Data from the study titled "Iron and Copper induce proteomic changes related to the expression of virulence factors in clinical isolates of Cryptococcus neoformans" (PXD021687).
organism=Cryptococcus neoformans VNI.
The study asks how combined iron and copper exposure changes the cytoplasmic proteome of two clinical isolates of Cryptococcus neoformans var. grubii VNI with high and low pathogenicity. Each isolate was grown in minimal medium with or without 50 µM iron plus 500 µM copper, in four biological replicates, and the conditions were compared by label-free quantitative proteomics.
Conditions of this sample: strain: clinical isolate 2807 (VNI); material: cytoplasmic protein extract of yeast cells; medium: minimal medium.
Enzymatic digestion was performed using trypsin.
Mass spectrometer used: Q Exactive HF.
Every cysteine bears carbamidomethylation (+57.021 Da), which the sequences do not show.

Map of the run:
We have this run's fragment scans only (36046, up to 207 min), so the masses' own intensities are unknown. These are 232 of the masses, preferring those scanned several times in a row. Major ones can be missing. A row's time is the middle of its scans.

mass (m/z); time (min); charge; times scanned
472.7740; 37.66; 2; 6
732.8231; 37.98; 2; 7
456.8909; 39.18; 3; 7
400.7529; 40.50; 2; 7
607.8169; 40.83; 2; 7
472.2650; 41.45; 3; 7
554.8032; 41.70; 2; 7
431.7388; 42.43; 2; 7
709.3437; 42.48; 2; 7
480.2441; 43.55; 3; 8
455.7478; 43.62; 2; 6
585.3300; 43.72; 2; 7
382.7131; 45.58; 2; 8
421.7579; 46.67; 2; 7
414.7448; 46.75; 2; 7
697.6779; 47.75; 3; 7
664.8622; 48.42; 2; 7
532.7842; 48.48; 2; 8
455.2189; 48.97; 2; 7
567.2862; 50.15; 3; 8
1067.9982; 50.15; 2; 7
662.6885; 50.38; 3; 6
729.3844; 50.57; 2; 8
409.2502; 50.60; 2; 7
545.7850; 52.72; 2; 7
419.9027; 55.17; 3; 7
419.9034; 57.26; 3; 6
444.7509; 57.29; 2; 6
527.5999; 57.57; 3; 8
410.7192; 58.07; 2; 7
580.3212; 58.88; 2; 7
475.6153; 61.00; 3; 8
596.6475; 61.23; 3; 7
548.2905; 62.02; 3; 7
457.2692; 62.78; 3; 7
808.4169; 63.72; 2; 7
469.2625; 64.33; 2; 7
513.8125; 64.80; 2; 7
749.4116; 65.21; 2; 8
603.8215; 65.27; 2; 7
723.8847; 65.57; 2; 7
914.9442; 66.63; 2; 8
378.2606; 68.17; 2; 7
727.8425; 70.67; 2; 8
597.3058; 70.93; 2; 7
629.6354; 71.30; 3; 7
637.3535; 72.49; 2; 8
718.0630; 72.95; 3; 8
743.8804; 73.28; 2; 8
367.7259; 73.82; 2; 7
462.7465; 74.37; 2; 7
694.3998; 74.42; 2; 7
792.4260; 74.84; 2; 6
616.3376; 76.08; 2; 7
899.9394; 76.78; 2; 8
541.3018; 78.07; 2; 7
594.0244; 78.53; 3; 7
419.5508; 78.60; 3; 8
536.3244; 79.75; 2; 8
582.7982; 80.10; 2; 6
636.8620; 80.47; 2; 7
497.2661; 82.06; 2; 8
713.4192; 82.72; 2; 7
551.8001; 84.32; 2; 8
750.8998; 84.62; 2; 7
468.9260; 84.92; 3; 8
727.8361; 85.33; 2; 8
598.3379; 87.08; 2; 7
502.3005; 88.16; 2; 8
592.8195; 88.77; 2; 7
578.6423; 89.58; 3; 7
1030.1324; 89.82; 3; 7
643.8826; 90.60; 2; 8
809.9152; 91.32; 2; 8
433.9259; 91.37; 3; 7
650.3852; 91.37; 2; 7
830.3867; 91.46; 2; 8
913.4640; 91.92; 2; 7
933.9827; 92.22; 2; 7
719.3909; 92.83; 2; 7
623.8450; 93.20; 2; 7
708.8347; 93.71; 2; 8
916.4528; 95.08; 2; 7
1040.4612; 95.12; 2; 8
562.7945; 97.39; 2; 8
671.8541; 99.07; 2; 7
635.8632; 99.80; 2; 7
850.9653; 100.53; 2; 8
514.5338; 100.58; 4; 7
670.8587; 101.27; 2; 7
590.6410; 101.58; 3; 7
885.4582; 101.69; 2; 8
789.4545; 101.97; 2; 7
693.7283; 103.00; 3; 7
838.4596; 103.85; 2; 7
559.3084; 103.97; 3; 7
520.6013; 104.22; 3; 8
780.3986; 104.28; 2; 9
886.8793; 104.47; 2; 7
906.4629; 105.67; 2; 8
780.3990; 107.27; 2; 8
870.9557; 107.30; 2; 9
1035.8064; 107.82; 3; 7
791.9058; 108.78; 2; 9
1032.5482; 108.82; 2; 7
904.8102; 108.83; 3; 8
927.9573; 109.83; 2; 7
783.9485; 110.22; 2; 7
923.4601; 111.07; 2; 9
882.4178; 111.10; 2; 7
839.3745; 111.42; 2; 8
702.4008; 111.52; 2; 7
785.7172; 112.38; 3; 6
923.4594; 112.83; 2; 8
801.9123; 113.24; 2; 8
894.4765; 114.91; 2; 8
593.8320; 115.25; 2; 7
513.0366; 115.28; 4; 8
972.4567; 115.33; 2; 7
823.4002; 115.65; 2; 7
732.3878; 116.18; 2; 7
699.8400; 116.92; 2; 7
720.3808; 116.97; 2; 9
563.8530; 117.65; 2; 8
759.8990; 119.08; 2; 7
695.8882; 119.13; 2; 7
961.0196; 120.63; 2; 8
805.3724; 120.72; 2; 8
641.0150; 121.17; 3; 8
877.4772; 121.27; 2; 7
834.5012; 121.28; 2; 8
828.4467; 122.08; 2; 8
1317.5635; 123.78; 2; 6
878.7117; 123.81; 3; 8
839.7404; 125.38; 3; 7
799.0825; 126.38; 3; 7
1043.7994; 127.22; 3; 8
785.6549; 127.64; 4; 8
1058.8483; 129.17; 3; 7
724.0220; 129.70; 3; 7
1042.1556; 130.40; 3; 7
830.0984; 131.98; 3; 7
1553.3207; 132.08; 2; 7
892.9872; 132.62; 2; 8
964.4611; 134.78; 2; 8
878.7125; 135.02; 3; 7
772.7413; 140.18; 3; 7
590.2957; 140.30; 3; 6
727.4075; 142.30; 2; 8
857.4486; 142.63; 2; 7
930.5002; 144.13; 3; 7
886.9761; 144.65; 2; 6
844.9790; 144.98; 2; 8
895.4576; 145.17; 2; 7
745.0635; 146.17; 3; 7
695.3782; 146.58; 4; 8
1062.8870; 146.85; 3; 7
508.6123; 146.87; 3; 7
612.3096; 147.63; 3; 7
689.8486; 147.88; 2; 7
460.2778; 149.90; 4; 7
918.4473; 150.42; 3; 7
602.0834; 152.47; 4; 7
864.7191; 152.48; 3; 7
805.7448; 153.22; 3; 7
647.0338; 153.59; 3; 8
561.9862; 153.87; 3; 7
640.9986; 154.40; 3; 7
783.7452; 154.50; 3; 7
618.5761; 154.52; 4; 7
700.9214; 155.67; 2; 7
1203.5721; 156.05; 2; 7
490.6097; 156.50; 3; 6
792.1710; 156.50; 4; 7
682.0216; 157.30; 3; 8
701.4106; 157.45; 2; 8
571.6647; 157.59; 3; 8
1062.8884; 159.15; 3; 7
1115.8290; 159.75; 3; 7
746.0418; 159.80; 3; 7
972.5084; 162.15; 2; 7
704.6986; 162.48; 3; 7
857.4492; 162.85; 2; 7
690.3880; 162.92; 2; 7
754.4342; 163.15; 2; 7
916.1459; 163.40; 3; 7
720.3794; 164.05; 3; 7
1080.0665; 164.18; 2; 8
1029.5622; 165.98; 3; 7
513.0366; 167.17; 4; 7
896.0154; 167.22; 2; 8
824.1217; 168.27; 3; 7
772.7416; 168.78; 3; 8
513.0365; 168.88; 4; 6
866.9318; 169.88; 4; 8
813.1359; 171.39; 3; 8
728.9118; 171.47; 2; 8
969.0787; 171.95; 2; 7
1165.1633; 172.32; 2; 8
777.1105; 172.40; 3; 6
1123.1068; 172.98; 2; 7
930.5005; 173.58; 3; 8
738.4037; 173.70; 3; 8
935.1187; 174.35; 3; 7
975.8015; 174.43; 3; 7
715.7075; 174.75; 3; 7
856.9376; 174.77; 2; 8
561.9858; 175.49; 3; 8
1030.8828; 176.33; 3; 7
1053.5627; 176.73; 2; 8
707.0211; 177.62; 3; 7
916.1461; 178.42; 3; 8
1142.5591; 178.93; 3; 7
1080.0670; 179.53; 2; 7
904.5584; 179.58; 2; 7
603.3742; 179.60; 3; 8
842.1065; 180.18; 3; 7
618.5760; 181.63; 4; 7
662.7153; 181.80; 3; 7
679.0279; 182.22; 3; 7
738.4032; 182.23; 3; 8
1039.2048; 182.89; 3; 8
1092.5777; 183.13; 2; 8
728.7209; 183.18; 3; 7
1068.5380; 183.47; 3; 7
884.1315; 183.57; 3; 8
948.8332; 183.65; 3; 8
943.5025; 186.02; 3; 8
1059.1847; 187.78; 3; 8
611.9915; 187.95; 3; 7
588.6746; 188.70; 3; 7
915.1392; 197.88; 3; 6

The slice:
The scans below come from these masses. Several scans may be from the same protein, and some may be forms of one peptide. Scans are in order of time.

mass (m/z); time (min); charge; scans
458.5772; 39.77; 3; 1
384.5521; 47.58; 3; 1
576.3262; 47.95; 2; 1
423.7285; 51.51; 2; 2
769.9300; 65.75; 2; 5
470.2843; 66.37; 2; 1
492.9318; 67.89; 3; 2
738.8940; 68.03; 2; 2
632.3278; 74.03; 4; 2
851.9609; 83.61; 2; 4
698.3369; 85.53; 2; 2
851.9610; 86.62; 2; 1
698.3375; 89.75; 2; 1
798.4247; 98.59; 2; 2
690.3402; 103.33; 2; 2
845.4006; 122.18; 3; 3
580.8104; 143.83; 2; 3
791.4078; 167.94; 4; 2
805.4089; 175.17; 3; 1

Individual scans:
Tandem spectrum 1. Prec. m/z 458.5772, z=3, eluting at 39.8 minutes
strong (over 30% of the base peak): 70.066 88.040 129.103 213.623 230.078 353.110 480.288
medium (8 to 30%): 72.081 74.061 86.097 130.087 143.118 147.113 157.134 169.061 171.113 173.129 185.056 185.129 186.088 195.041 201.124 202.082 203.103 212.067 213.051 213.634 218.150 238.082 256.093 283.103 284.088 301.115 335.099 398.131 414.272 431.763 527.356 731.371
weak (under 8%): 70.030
Fragment matches: y1 (147.113), y1^2 (74.061), y2 (218.150), y4 (414.272), y5 (527.356), y8^2 (431.763), y9^2 (480.288), b2 (230.078), b3 (301.115), y1-H2O (129.103), y1-NH3 (130.087), y2-NH3 (201.124), b2-H2O (212.067), b2-NH3 (213.051), b3-H2O (283.103), b3-NH3 (284.088), b4-NH3 (398.131), a1 (88.040), a2 (202.082), VA-CO internal (143.118), VA internal (171.113), NA internal (186.088), P immonium (70.066), V immonium (72.081), L/I immonium (86.097)
Sequence: DNANPPTHLPVAK
Est. probability: 0.99

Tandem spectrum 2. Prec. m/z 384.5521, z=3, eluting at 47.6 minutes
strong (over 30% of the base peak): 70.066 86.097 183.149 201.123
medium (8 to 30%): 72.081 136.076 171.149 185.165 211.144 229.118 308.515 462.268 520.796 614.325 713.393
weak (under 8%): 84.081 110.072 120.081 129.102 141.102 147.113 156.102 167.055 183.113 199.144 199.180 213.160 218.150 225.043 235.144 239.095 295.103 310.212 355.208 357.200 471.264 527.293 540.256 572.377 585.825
Fragment matches: y1 (147.113), y2 (218.150), y3 (355.208), y5 (527.293), y6 (614.325), y7 (713.393), y7^2 (357.200), y9^2 (462.268), y9^3 (308.515), b2 (229.118), y1-H2O (129.102), a2 (201.123), LP-CO internal (183.149), IV-CO internal (185.165), LP internal (211.144), IV internal (213.160), PIV internal (310.212), P immonium (70.066), V immonium (72.081), K-NH3 immonium (84.081), L/I immonium (86.097), H immonium (110.072)
Sequence: DLPIVSTAHAK
Est. probability: 0.99

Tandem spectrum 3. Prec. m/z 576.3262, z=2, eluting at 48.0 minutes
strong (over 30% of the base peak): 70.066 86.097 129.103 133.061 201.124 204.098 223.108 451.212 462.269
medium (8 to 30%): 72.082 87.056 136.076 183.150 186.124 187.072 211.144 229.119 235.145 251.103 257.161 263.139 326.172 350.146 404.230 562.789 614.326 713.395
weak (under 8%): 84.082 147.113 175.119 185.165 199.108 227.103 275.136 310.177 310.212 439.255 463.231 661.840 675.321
The same neutral mass as scan 2, in a different charge state and at about the same time. Recurring here: that scan's b2, y1, y6, y7 and y9^2.
Fragment matches: y1 (147.113), y6 (614.326), y7 (713.395), y9^2 (462.269), b2 (229.119), b3 (326.172), b4 (439.255), y1-H2O (129.103), a2 (201.124), PIV internal (310.212), P immonium (70.066), V immonium (72.082), K-NH3 immonium (84.082), L/I immonium (86.097)
Sequence: DLPIVSTAHAK
Est. probability: 0.99

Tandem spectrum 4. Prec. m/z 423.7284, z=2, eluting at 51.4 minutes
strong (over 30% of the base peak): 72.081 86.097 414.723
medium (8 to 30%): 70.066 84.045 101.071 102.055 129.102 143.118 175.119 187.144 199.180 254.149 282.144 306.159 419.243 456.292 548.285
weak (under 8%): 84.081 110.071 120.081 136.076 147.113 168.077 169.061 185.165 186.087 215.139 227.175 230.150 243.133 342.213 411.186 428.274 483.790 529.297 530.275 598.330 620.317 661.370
Fragment matches: y1 (175.119), y2 (306.159), y3 (419.243), y4 (548.285), y5 (661.370), b2 (186.087), y4-H2O (530.275), b2-H2O (168.077), b2-NH3 (169.061), b3-NH3 (282.144), b4-NH3 (411.186), a1 (101.071), precursor-H2O^2 (414.723), IE-CO internal (215.139), IE internal (243.133), E-H2O immonium (84.045), L/I immonium (86.097), E immonium (102.055)
Sequence: QGIELMR
Est. probability: 0.99

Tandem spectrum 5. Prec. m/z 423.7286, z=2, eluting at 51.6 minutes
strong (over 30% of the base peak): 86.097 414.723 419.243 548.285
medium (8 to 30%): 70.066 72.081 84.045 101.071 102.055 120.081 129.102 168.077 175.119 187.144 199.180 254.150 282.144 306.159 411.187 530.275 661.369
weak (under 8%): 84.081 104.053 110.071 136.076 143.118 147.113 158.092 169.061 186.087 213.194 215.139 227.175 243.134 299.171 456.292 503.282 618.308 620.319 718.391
Same precursor as scan 4 and at about the same time. The peaks in common include that scan's b2, y1, y2, y3, y4 and y5.
Fragment matches: y1 (175.119), y2 (306.159), y3 (419.243), y4 (548.285), y5 (661.369), y6 (718.391), b2 (186.087), b3 (299.171), y4-H2O (530.275), b2-H2O (168.077), b2-NH3 (169.061), b3-NH3 (282.144), b4-NH3 (411.187), a1 (101.071), a2 (158.092), precursor-H2O^2 (414.723), IE-CO internal (215.139), IE internal (243.134), E-H2O immonium (84.045), L/I immonium (86.097), E immonium (102.055), M immonium (104.053)
Sequence: QGIELMR
Est. probability: 0.99

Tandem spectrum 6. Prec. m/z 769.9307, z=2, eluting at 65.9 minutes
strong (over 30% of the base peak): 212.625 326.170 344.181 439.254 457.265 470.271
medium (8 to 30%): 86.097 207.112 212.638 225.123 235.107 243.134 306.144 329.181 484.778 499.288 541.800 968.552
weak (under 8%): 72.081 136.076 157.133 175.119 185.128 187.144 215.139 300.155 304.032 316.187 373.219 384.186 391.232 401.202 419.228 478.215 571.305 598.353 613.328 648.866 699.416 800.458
Fragment matches: y1 (175.119), y3 (373.219), y4 (470.271), y6 (699.416), y7 (800.458), y9 (968.552), y9^2 (484.778), y10^2 (541.800), y12^2 (648.866), b2 (243.134), b3 (344.181), b4 (457.265), b5 (571.305), b2-H2O (225.123), b3-H2O (326.170), b4-H2O (439.254), a2 (215.139), a3 (316.187), TIN internal (329.181), NPAT internal (384.186), PATTK internal (499.288), L/I immonium (86.097)
Sequence: [Acetyl]-SITINPATTKPPTR
Est. probability: 0.99

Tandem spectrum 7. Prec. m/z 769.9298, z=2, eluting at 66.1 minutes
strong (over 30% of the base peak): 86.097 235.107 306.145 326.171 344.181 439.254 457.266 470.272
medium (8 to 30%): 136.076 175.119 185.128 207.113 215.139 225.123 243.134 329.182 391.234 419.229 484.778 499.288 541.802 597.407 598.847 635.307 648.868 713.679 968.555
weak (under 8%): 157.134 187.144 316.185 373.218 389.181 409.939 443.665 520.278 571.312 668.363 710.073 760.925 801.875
Same precursor as scan 6 and at about the same time. The peaks in common include that scan's b5, y1, y3, y4, y9, y9^2, y10^2 and y12^2.
Fragment matches: y1 (175.119), y3 (373.218), y4 (470.272), y9 (968.555), y9^2 (484.778), y10^2 (541.802), y12^2 (648.868), b2 (243.134), b3 (344.181), b4 (457.266), b5 (571.312), b6 (668.363), b2-H2O (225.123), b3-H2O (326.171), b4-H2O (439.254), a2 (215.139), a3 (316.185), precursor-H2O^2 (760.925), TIN internal (329.182), PATTK internal (499.288), L/I immonium (86.097)
Sequence: [Acetyl]-SITINPATTKPPTR
Est. probability: 0.99

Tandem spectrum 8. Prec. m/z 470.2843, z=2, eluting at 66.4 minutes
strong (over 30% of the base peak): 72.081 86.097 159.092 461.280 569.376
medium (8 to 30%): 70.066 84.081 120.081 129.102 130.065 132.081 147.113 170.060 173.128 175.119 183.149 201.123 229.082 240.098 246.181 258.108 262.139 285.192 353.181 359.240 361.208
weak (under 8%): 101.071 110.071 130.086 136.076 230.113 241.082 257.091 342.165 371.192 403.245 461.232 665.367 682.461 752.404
Fragment matches: y1 (175.119), y3 (359.240), y5 (569.376), y5^2 (285.192), y6 (682.461), b2 (258.108), b3 (371.192), b2-H2O (240.098), b2-NH3 (241.082), b3-H2O (353.181), a1 (101.071), a2 (230.113), precursor-H2O^2 (461.280), P immonium (70.066), L/I immonium (86.097)
Sequence: QEIPIALR
Est. probability: 0.99

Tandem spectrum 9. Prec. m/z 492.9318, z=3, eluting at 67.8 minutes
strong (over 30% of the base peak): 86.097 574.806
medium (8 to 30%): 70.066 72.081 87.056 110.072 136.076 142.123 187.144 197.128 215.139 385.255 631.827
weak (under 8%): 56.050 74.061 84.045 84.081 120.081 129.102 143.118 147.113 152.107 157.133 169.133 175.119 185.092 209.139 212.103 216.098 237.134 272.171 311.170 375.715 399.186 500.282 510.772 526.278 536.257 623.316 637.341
Fragment matches: y1 (175.119), y2 (272.171), y3 (385.255), y4 (500.282), y5 (637.341), y6^2 (375.715), y9^2 (526.278), y10^2 (574.806), y11^2 (631.827), b2 (215.139), y11-NH3^2 (623.316), b2-H2O (197.128), b3-H2O (311.170), a2 (187.144), PS internal (185.092), NP internal (212.103), TN internal (216.098), PSVD internal (399.186), P immonium (70.066), V immonium (72.081), T immonium (74.061), L/I immonium (86.097), N immonium (87.056), H immonium (110.072)
Sequence: LTNPSVDLHDLPR
Est. probability: 0.99

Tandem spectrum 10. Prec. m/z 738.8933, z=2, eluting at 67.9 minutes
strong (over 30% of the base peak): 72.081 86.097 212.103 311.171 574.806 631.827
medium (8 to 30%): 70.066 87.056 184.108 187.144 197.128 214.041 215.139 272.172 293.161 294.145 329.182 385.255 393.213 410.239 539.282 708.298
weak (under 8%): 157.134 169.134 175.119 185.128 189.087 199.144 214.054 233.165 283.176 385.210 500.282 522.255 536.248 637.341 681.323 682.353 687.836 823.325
Same neutral mass as scan 9, at another charge and at about the same time. The peaks in common include scan 9's b2, y1, y2, y3, y4, y5, y10^2 and y11^2.
Fragment matches: y1 (175.119), y2 (272.172), y3 (385.255), y4 (500.282), y5 (637.341), y10^2 (574.806), y11^2 (631.827), y12^2 (682.353), b2 (215.139), b3 (329.182), b2-H2O (197.128), b3-H2O (311.171), a2 (187.144), P immonium (70.066), V immonium (72.081), L/I immonium (86.097), N immonium (87.056)
Sequence: LTNPSVDLHDLPR
Est. probability: 0.99
Likely interfering peptide: NPVVEIDGDEMTR, 2+, precursor 737.85. Ions: b2 (212.103), b4 (410.239), y4 (536.248), b5 (539.282), y6 (708.298), y7 (823.325)

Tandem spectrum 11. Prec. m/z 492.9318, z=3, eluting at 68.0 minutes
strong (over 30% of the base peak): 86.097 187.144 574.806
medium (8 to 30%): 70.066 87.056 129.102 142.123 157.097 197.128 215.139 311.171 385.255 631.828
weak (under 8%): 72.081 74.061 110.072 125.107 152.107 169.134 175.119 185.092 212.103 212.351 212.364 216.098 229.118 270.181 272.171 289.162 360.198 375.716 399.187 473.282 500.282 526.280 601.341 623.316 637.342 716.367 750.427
The same precursor as scan 9 and at about the same time. Shared peaks include that scan's y2, y3, y4, y5, y6^2, y9^2, y10^2 and y11^2.
Fragment matches: y1 (175.119), y2 (272.171), y3 (385.255), y4 (500.282), y5 (637.342), y6 (750.427), y6^2 (375.716), y9^2 (526.280), y10^2 (574.806), y11^2 (631.828), b2 (215.139), y11-NH3^2 (623.316), b2-H2O (197.128), b3-H2O (311.171), a2 (187.144), PS internal (185.092), NP internal (212.103), TN internal (216.098), DL internal (229.118), PSVD internal (399.187), P immonium (70.066), V immonium (72.081), T immonium (74.061), L/I immonium (86.097), N immonium (87.056), H immonium (110.072)
Sequence: LTNPSVDLHDLPR
Est. probability: 0.99
Likely interfering peptide: GVLDQLANR, 2+, precursor 493.28. Ions: b2 (157.097), b3 (270.181), y2 (289.162), y3 (360.198), y4 (473.282), y5 (601.341), y6 (716.367)

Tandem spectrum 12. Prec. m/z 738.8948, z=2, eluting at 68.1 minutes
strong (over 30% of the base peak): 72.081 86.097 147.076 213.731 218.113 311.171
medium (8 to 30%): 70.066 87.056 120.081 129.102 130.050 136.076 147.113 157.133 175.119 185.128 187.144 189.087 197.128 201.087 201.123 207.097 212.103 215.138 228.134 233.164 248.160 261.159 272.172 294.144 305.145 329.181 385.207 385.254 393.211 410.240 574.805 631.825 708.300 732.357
Same neutral mass as scan 9, at another charge and at about the same time. The peaks in common include that scan's b2, y1, y2, y3, y10^2 and y11^2.
Fragment matches: y1 (175.119), y2 (272.172), y3 (385.254), y10^2 (574.805), y11^2 (631.825), b2 (215.138), b3 (329.181), b2-H2O (197.128), b3-H2O (311.171), a2 (187.144), NP internal (212.103), P immonium (70.066), V immonium (72.081), L/I immonium (86.097), N immonium (87.056)
Sequence: LTNPSVDLHDLPR
Est. probability: 0.90

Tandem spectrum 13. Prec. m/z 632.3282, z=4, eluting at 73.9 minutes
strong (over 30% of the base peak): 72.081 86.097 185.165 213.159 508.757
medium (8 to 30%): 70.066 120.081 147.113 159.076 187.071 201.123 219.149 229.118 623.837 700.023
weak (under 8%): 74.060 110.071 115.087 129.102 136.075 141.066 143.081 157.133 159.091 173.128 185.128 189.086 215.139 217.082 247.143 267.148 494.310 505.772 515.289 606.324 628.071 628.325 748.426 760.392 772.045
Fragment matches: y6 (606.324), y8 (760.392), y10^2 (505.772), y12^2 (623.837), y20^3 (700.023), y22^3 (772.045), b2 (213.159), a2 (185.165), precursor-NH3^4 (628.071), ST internal (189.086), LT internal (215.139), TD internal (217.082), P immonium (70.066), V immonium (72.081), T immonium (74.060), L/I immonium (86.097), H immonium (110.071), F immonium (120.081), precursor-NH3^4 13C (628.325)
Sequence: VLTDPNFLHAGDHVHLGPGVSSTR
Est. probability: 0.90

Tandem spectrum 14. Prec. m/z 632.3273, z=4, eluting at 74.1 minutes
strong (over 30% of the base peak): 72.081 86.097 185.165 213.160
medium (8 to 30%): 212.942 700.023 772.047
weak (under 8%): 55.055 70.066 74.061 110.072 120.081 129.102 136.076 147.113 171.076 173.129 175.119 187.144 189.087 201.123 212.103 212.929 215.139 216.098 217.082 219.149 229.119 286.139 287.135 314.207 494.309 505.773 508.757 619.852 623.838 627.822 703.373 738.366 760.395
The same precursor as scan 13 and at about the same time. Shared peaks include that scan's b2, y8, y10^2, y12^2, y20^3 and y22^3.
Fragment matches: y1 (175.119), y7 (703.373), y8 (760.395), y10^2 (505.773), y12^2 (623.838), y20^3 (700.023), y21^3 (738.366), y22^3 (772.047), b2 (213.160), b3 (314.207), a2 (185.165), precursor-H2O^4 (627.822), ST-H2O internal (171.076), LT-CO internal (187.144), ST internal (189.087), PN internal (212.103), LT internal (215.139), TD internal (217.082), P immonium (70.066), V immonium (72.081), T immonium (74.061), L/I immonium (86.097), H immonium (110.072), F immonium (120.081)
Sequence: VLTDPNFLHAGDHVHLGPGVSSTR
Est. probability: 0.90

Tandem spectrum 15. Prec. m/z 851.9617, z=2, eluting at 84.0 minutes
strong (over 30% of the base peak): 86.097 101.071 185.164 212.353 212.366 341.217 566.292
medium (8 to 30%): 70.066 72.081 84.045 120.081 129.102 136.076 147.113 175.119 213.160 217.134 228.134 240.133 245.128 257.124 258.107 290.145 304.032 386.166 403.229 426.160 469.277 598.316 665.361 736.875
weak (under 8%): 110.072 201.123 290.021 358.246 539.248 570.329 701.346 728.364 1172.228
Fragment matches: y1 (175.119), y2 (290.145), y3 (403.229), y4 (566.292), y5 (665.361), b2 (213.160), b3 (341.217), b4 (469.277), b5 (598.316), y14-H2O^2 (736.875), a2 (185.164), VQ internal (228.134), QQ internal (257.124), QE internal (258.107), QQE internal (386.166), V immonium (72.081), E-H2O immonium (84.045), L/I immonium (86.097), Q immonium (101.071), Y immonium (136.076)
Sequence: LVQQEGLGGGVVYLDR
Est. probability: 0.99

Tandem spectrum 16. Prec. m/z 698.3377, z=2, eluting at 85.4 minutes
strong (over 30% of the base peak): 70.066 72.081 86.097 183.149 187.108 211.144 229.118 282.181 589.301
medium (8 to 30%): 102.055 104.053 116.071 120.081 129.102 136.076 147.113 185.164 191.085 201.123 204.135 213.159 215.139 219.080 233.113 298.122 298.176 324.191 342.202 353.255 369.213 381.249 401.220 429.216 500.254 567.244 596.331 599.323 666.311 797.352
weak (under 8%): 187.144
Fragment matches: y1 (147.113), y2 (204.135), y5 (567.244), y6 (666.311), y7 (797.352), y11^2 (589.301), b2 (219.080), b4 (429.216), b5 (500.254), b6 (599.323), y1-H2O (129.102), y2-NH3 (187.108), b3-H2O (298.122), a2 (191.085), a4 (401.220), PL-CO internal (183.149), VT internal (201.123), PL internal (211.144), PLA internal (282.181), SPL internal (298.176), SPLA internal (369.213), PLAV internal (381.249), P immonium (70.066), V immonium (72.081), L/I immonium (86.097), M immonium (104.053)
Sequence: MSPLAVMVTM[Oxidation]DGK
Est. probability: 0.99

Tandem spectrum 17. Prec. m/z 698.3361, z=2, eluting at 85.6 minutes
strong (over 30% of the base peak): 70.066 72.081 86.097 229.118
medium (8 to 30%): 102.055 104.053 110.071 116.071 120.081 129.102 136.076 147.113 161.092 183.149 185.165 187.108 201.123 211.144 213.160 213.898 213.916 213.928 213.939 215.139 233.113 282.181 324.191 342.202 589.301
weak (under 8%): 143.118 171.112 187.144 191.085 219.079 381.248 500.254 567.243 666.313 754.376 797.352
The same precursor as scan 16 and at about the same time. The peaks in common include that scan's b2, b5, y1, y5, y6, y7 and y11^2.
Fragment matches: y1 (147.113), y5 (567.243), y6 (666.313), y7 (797.352), y11^2 (589.301), b2 (219.079), b5 (500.254), y1-H2O (129.102), y2-NH3 (187.108), a2 (191.085), AV-CO internal (143.118), AV internal (171.112), PL-CO internal (183.149), VT internal (201.123), PL internal (211.144), PLA internal (282.181), PLAV internal (381.248), P immonium (70.066), V immonium (72.081), L/I immonium (86.097), M immonium (104.053)
Sequence: MSPLAVMVTM[Oxidation]DGK
Est. probability: 0.99

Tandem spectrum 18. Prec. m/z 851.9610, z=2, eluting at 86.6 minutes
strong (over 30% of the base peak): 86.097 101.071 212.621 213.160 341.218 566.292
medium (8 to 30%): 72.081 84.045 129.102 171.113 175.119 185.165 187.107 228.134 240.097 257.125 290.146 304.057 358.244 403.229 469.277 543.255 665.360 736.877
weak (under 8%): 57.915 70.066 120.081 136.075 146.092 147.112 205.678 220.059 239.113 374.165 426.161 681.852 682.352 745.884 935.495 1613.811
The same precursor as scan 15, but 3 min later. Shared peaks include that scan's b2, b3, b4, y1, y2, y3, y4 and y5.
Fragment matches: y1 (175.119), y2 (290.146), y3 (403.229), y4 (566.292), y5 (665.360), y9 (935.495), y13^2 (681.852), y14^2 (745.884), b2 (213.160), b3 (341.218), b4 (469.277), y14-H2O^2 (736.877), a2 (185.165), GL internal (171.113), VQ internal (228.134), QQ internal (257.125), V immonium (72.081), E-H2O immonium (84.045), L/I immonium (86.097), Q immonium (101.071), Y immonium (136.075), y13^2 13C (682.352)
Sequence: LVQQEGLGGGVVYLDR
Est. probability: 0.99

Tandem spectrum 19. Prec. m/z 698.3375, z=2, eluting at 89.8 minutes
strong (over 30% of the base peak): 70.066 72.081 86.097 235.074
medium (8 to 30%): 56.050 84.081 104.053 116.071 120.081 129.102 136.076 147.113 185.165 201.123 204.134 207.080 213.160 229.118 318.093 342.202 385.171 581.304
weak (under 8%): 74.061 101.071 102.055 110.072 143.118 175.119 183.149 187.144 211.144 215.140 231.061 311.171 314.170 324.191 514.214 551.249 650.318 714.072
Fragment matches: y1 (147.113), y2 (204.134), y5 (551.249), y6 (650.318), y11^2 (581.304), b2 (235.074), y1-H2O (129.102), a2 (207.080), PL-CO internal (183.149), VT internal (201.123), PL internal (211.144), P immonium (70.066), V immonium (72.081), T immonium (74.061), K-NH3 immonium (84.081), L/I immonium (86.097), M immonium (104.053)
Sequence: M[Oxidation]SPLAVMVTMDGK
Est. probability: 0.90

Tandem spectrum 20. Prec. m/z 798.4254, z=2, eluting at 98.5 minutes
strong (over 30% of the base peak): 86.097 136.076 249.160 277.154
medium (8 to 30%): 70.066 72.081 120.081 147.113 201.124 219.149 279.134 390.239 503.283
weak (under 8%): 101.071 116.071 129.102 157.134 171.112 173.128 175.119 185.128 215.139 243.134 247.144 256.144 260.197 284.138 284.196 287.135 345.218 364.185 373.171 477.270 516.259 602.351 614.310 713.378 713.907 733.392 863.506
Fragment matches: y1 (147.113), y2 (260.197), y4 (503.283), y5 (602.351), y6 (733.392), b2 (277.154), b3 (390.239), b4 (477.270), y1-H2O (129.102), a2 (249.160), IS-CO internal (173.128), IS internal (201.124), TL internal (215.139), EL internal (243.134), YIS internal (364.185), ISGD internal (373.171), V immonium (72.081), L/I immonium (86.097), Y immonium (136.076)
Sequence: IYISGDTLMVNELK
Est. probability: 0.90

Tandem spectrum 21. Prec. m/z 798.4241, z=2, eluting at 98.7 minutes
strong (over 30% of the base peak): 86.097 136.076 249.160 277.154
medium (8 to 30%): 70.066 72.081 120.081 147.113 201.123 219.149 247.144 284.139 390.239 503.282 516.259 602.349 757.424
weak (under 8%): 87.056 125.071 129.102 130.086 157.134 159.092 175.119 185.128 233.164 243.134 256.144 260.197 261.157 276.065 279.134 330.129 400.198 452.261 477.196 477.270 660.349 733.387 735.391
The same precursor as scan 20 and at about the same time. The peaks in common include that scan's b2, b3, b4, y1, y2, y4, y5 and y6.
Fragment matches: y1 (147.113), y2 (260.197), y4 (503.282), y5 (602.349), y6 (733.387), y12^2 (660.349), b2 (277.154), b3 (390.239), b4 (477.270), y1-H2O (129.102), y1-NH3 (130.086), a2 (249.160), IS internal (201.123), EL internal (243.134), V immonium (72.081), L/I immonium (86.097), N immonium (87.056), Y immonium (136.076)
Sequence: IYISGDTLMVNELK
Est. probability: 0.99

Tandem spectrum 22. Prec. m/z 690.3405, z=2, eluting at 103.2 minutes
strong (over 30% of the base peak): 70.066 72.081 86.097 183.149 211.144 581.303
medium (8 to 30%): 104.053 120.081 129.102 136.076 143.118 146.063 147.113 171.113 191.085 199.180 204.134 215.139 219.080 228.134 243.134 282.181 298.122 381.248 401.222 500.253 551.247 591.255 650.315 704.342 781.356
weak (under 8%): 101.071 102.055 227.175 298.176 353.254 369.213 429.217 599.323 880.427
Relative to scan 17, the neutral mass is about 15.99 Da lighter. The peaks in common include scan 17's b2, b5 and y1. Moved by the same mass, divided by the ion's charge: scan 17's y5 to 551.247, y6 to 650.315, y7 to 781.356, y11^2 to 581.303.
Fragment matches: y1 (147.113), y2 (204.134), y5 (551.247), y6 (650.315), y7 (781.356), y8 (880.427), y11^2 (581.303), b2 (219.080), b4 (429.217), b5 (500.253), b6 (599.323), y1-H2O (129.102), b3-H2O (298.122), a2 (191.085), a4 (401.222), AV-CO internal (143.118), AV internal (171.113), PL-CO internal (183.149), PL internal (211.144), PLA internal (282.181), SPL internal (298.176), SPLA internal (369.213), PLAV internal (381.248), P immonium (70.066), V immonium (72.081), L/I immonium (86.097), M immonium (104.053)
Sequence: MSPLAVMVTMDGK
Est. probability: 0.99

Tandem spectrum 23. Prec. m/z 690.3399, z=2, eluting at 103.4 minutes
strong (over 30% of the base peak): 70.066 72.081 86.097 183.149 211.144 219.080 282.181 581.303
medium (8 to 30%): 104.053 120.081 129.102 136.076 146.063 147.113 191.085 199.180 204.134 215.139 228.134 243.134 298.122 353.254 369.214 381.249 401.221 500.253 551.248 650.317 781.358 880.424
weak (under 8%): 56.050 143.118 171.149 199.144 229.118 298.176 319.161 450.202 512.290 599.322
The same precursor as scan 22 and at about the same time. Shared peaks include that scan's b6, y1, y2, y5, y6, y7, y8 and y11^2.
Fragment matches: y1 (147.113), y2 (204.134), y3 (319.161), y4 (450.202), y5 (551.248), y6 (650.317), y7 (781.358), y8 (880.424), y11^2 (581.303), b2 (219.080), b5 (500.253), b6 (599.322), y1-H2O (129.102), b3-H2O (298.122), a2 (191.085), PL-CO internal (183.149), PL internal (211.144), PLA internal (282.181), SPL internal (298.176), SPLA internal (369.214), PLAV internal (381.249), AVMV internal (401.221), PLAVM internal (512.290), P immonium (70.066), V immonium (72.081), L/I immonium (86.097), M immonium (104.053)
Sequence: MSPLAVMVTMDGK
Est. probability: 0.99

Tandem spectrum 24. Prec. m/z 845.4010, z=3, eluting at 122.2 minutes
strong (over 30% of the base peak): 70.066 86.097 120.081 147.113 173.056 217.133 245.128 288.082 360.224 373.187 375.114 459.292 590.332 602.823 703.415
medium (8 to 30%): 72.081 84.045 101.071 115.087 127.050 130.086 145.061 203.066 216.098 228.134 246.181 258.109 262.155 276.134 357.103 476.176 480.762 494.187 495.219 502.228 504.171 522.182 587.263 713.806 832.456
Fragment matches: y1 (147.113), y2 (246.181), y3 (360.224), y4 (459.292), y5 (590.332), y6 (703.415), y7 (832.456), y8^2 (480.762), y10^2 (602.823), b2 (173.056), b3 (288.082), b4 (375.114), b5 (522.182), y1-NH3 (130.086), b4-H2O (357.103), b5-H2O (504.171), a2 (145.061), a5 (494.187), DS internal (203.066), TN internal (216.098), PF-CO internal (217.133), PF internal (245.128), QE internal (258.109), FQ internal (276.134), PFQ internal (373.187), HDLE internal (495.219), EPFQ internal (502.228), P immonium (70.066), V immonium (72.081), E-H2O immonium (84.045), L/I immonium (86.097), Q immonium (101.071), F immonium (120.081)
Sequence: GDDSFTNVHDLEPFQELMVNVK
Est. probability: 0.99

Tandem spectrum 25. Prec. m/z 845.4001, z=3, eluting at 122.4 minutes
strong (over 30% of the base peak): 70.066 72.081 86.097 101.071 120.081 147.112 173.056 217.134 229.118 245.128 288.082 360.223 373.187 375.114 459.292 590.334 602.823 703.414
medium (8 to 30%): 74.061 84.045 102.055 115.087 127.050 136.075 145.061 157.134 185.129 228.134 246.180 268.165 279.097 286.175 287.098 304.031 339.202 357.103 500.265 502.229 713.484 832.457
Same precursor as scan 24 and at about the same time. Shared peaks include scan 24's y1, y2, y3, y4, y5, y6, y7 and y10^2.
Fragment matches: y1 (147.112), y1^2 (74.061), y2 (246.180), y3 (360.223), y4 (459.292), y5 (590.334), y6 (703.414), y7 (832.457), y10^2 (602.823), b2 (173.056), b3 (288.082), b4 (375.114), b4-H2O (357.103), a2 (145.061), PF-CO internal (217.134), DL internal (229.118), PF internal (245.128), PFQ internal (373.187), EPFQ internal (502.229), P immonium (70.066), V immonium (72.081), E-H2O immonium (84.045), L/I immonium (86.097), Q immonium (101.071), E immonium (102.055), F immonium (120.081)
Sequence: GDDSFTNVHDLEPFQELMVNVK
Est. probability: 0.99

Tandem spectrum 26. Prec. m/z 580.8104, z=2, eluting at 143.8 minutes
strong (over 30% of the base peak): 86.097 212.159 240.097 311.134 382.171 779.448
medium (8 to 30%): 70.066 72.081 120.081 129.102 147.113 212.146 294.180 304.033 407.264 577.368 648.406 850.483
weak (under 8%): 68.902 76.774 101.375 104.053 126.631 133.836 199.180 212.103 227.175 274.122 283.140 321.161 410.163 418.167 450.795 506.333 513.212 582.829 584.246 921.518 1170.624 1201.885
Fragment matches: -
Sequence: unknown

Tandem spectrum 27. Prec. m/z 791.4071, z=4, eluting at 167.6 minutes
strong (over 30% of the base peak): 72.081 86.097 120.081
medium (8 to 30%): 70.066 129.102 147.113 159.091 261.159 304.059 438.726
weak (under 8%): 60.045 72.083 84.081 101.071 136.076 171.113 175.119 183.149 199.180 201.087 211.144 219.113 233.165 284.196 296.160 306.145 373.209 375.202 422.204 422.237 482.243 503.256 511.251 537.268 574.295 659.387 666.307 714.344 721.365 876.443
Fragment matches: y1 (147.113), y3 (422.237), y4 (537.268), y5 (666.307), y7 (876.443), y7^2 (438.726), y8^2 (482.243), y1-H2O (129.102), a2 (199.180), IP-CO internal (183.149), IP internal (211.144), FA internal (219.113), FAS internal (306.145), S immonium (60.045), P immonium (70.066), V immonium (72.081), K-NH3 immonium (84.081), L/I immonium (86.097), Q immonium (101.071), F immonium (120.081), Y immonium (136.076)
Sequence: LIKPDVTIPIHFDDYDVFASPLEDFQK
Est. probability: 0.60

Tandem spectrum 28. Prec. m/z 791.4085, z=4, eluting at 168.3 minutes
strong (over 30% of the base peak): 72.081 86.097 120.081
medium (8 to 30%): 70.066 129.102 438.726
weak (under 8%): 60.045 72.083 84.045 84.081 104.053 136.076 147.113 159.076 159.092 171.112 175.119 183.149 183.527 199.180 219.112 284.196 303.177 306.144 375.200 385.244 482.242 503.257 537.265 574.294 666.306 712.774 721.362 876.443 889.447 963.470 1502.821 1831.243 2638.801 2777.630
Fragment matches: y1 (147.113), y4 (537.265), y5 (666.306), y7 (876.443), y7^2 (438.726), y8 (963.470), y8^2 (482.242), y1-H2O (129.102), a2 (199.180), AS internal (159.076), FA internal (219.112), FAS internal (306.144), S immonium (60.045), P immonium (70.066), V immonium (72.081), E-H2O immonium (84.045), K-NH3 immonium (84.081), L/I immonium (86.097), F immonium (120.081), Y immonium (136.076)
Sequence: LIKPDVTIPIHFDDYDVFASPLEDFQK
Est. probability: 0.60

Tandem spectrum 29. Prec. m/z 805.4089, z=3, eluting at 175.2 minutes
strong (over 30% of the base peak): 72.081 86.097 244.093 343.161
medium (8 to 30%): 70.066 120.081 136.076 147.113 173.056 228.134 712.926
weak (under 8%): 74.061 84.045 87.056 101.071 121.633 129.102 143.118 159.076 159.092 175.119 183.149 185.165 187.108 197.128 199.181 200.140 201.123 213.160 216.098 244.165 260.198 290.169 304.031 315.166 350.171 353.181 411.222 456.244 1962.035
Fragment matches: y1 (147.113), y1^2 (74.061), y2 (244.165), b2 (173.056), b3 (244.093), b4 (343.161), b5 (456.244), y1-H2O (129.102), a3 (216.098), a4 (315.166), VI-CO internal (185.165), SV internal (187.108), VI internal (213.160), GAV internal (228.134), P immonium (70.066), V immonium (72.081), E-H2O immonium (84.045), L/I immonium (86.097), F immonium (120.081)
Sequence: DGAVITTSESVLFELLGDADHPK
Est. probability: 0.90

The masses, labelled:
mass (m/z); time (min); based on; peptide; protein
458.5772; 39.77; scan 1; DNANPPTHLPVAK; Lactamase (J9VQE1)
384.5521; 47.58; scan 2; DLPIVSTAHAK; Lactamase (J9VQE1)
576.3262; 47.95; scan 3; DLPIVSTAHAK; Lactamase (J9VQE1)
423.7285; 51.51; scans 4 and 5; QGIELMR; Lactamase (J9VQE1)
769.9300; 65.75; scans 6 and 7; [Acetyl]-SITINPATTKPPTR; Lactamase (J9VQE1)
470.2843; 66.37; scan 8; QEIPIALR; Isochorismatase-like domain-containing protein (J9VLS2)
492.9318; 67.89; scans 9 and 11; LTNPSVDLHDLPR; Lactamase (J9VQE1)
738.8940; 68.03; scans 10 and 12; LTNPSVDLHDLPR; Lactamase (J9VQE1)
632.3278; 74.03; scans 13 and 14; VLTDPNFLHAGDHVHLGPGVSSTR; Lactamase (J9VQE1)
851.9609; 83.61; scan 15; LVQQEGLGGGVVYLDR; Lactamase (J9VQE1)
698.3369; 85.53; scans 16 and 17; MSPLAVMVTM[Oxidation]DGK; Lactamase (J9VQE1)
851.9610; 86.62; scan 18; LVQQEGLGGGVVYLDR; Lactamase (J9VQE1)
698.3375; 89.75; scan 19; M[Oxidation]SPLAVMVTMDGK; Lactamase (J9VQE1)
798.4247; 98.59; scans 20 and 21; IYISGDTLMVNELK; Lactamase (J9VQE1)
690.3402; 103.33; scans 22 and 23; MSPLAVMVTMDGK; Lactamase (J9VQE1)
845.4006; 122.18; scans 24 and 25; GDDSFTNVHDLEPFQELMVNVK; Lactamase (J9VQE1)
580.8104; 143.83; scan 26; not assigned; -
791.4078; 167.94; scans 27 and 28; LIKPDVTIPIHFDDYDVFASPLEDFQK (uncertain); Lactamase (J9VQE1), if the peptide is right
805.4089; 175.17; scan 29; DGAVITTSESVLFELLGDADHPK; Isochorismatase-like domain-containing protein (J9VLS2)

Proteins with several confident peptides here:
- Scans 1, 2, 3, 4, 5, 6, 7, 9, 10, 11, 12, 13, 14, 15, 16, 17, 18, 19, 20, 21, 22, 23, 24 and 25: 10 peptides of Lactamase (CNAG_03232, J9VQE1). These scans cover residues 2-28, 61-97, 122-132, 139-160, 218-231, 259-278 and 306-321 of its 331 residues. Scans 27 and 28 may belong here too.
- Scans 8 and 29: 2 peptides of Isochorismatase-like domain-containing protein (CNAG_02427, J9VLS2). These scans cover residues 145-152 and 157-179 of its 202 residues.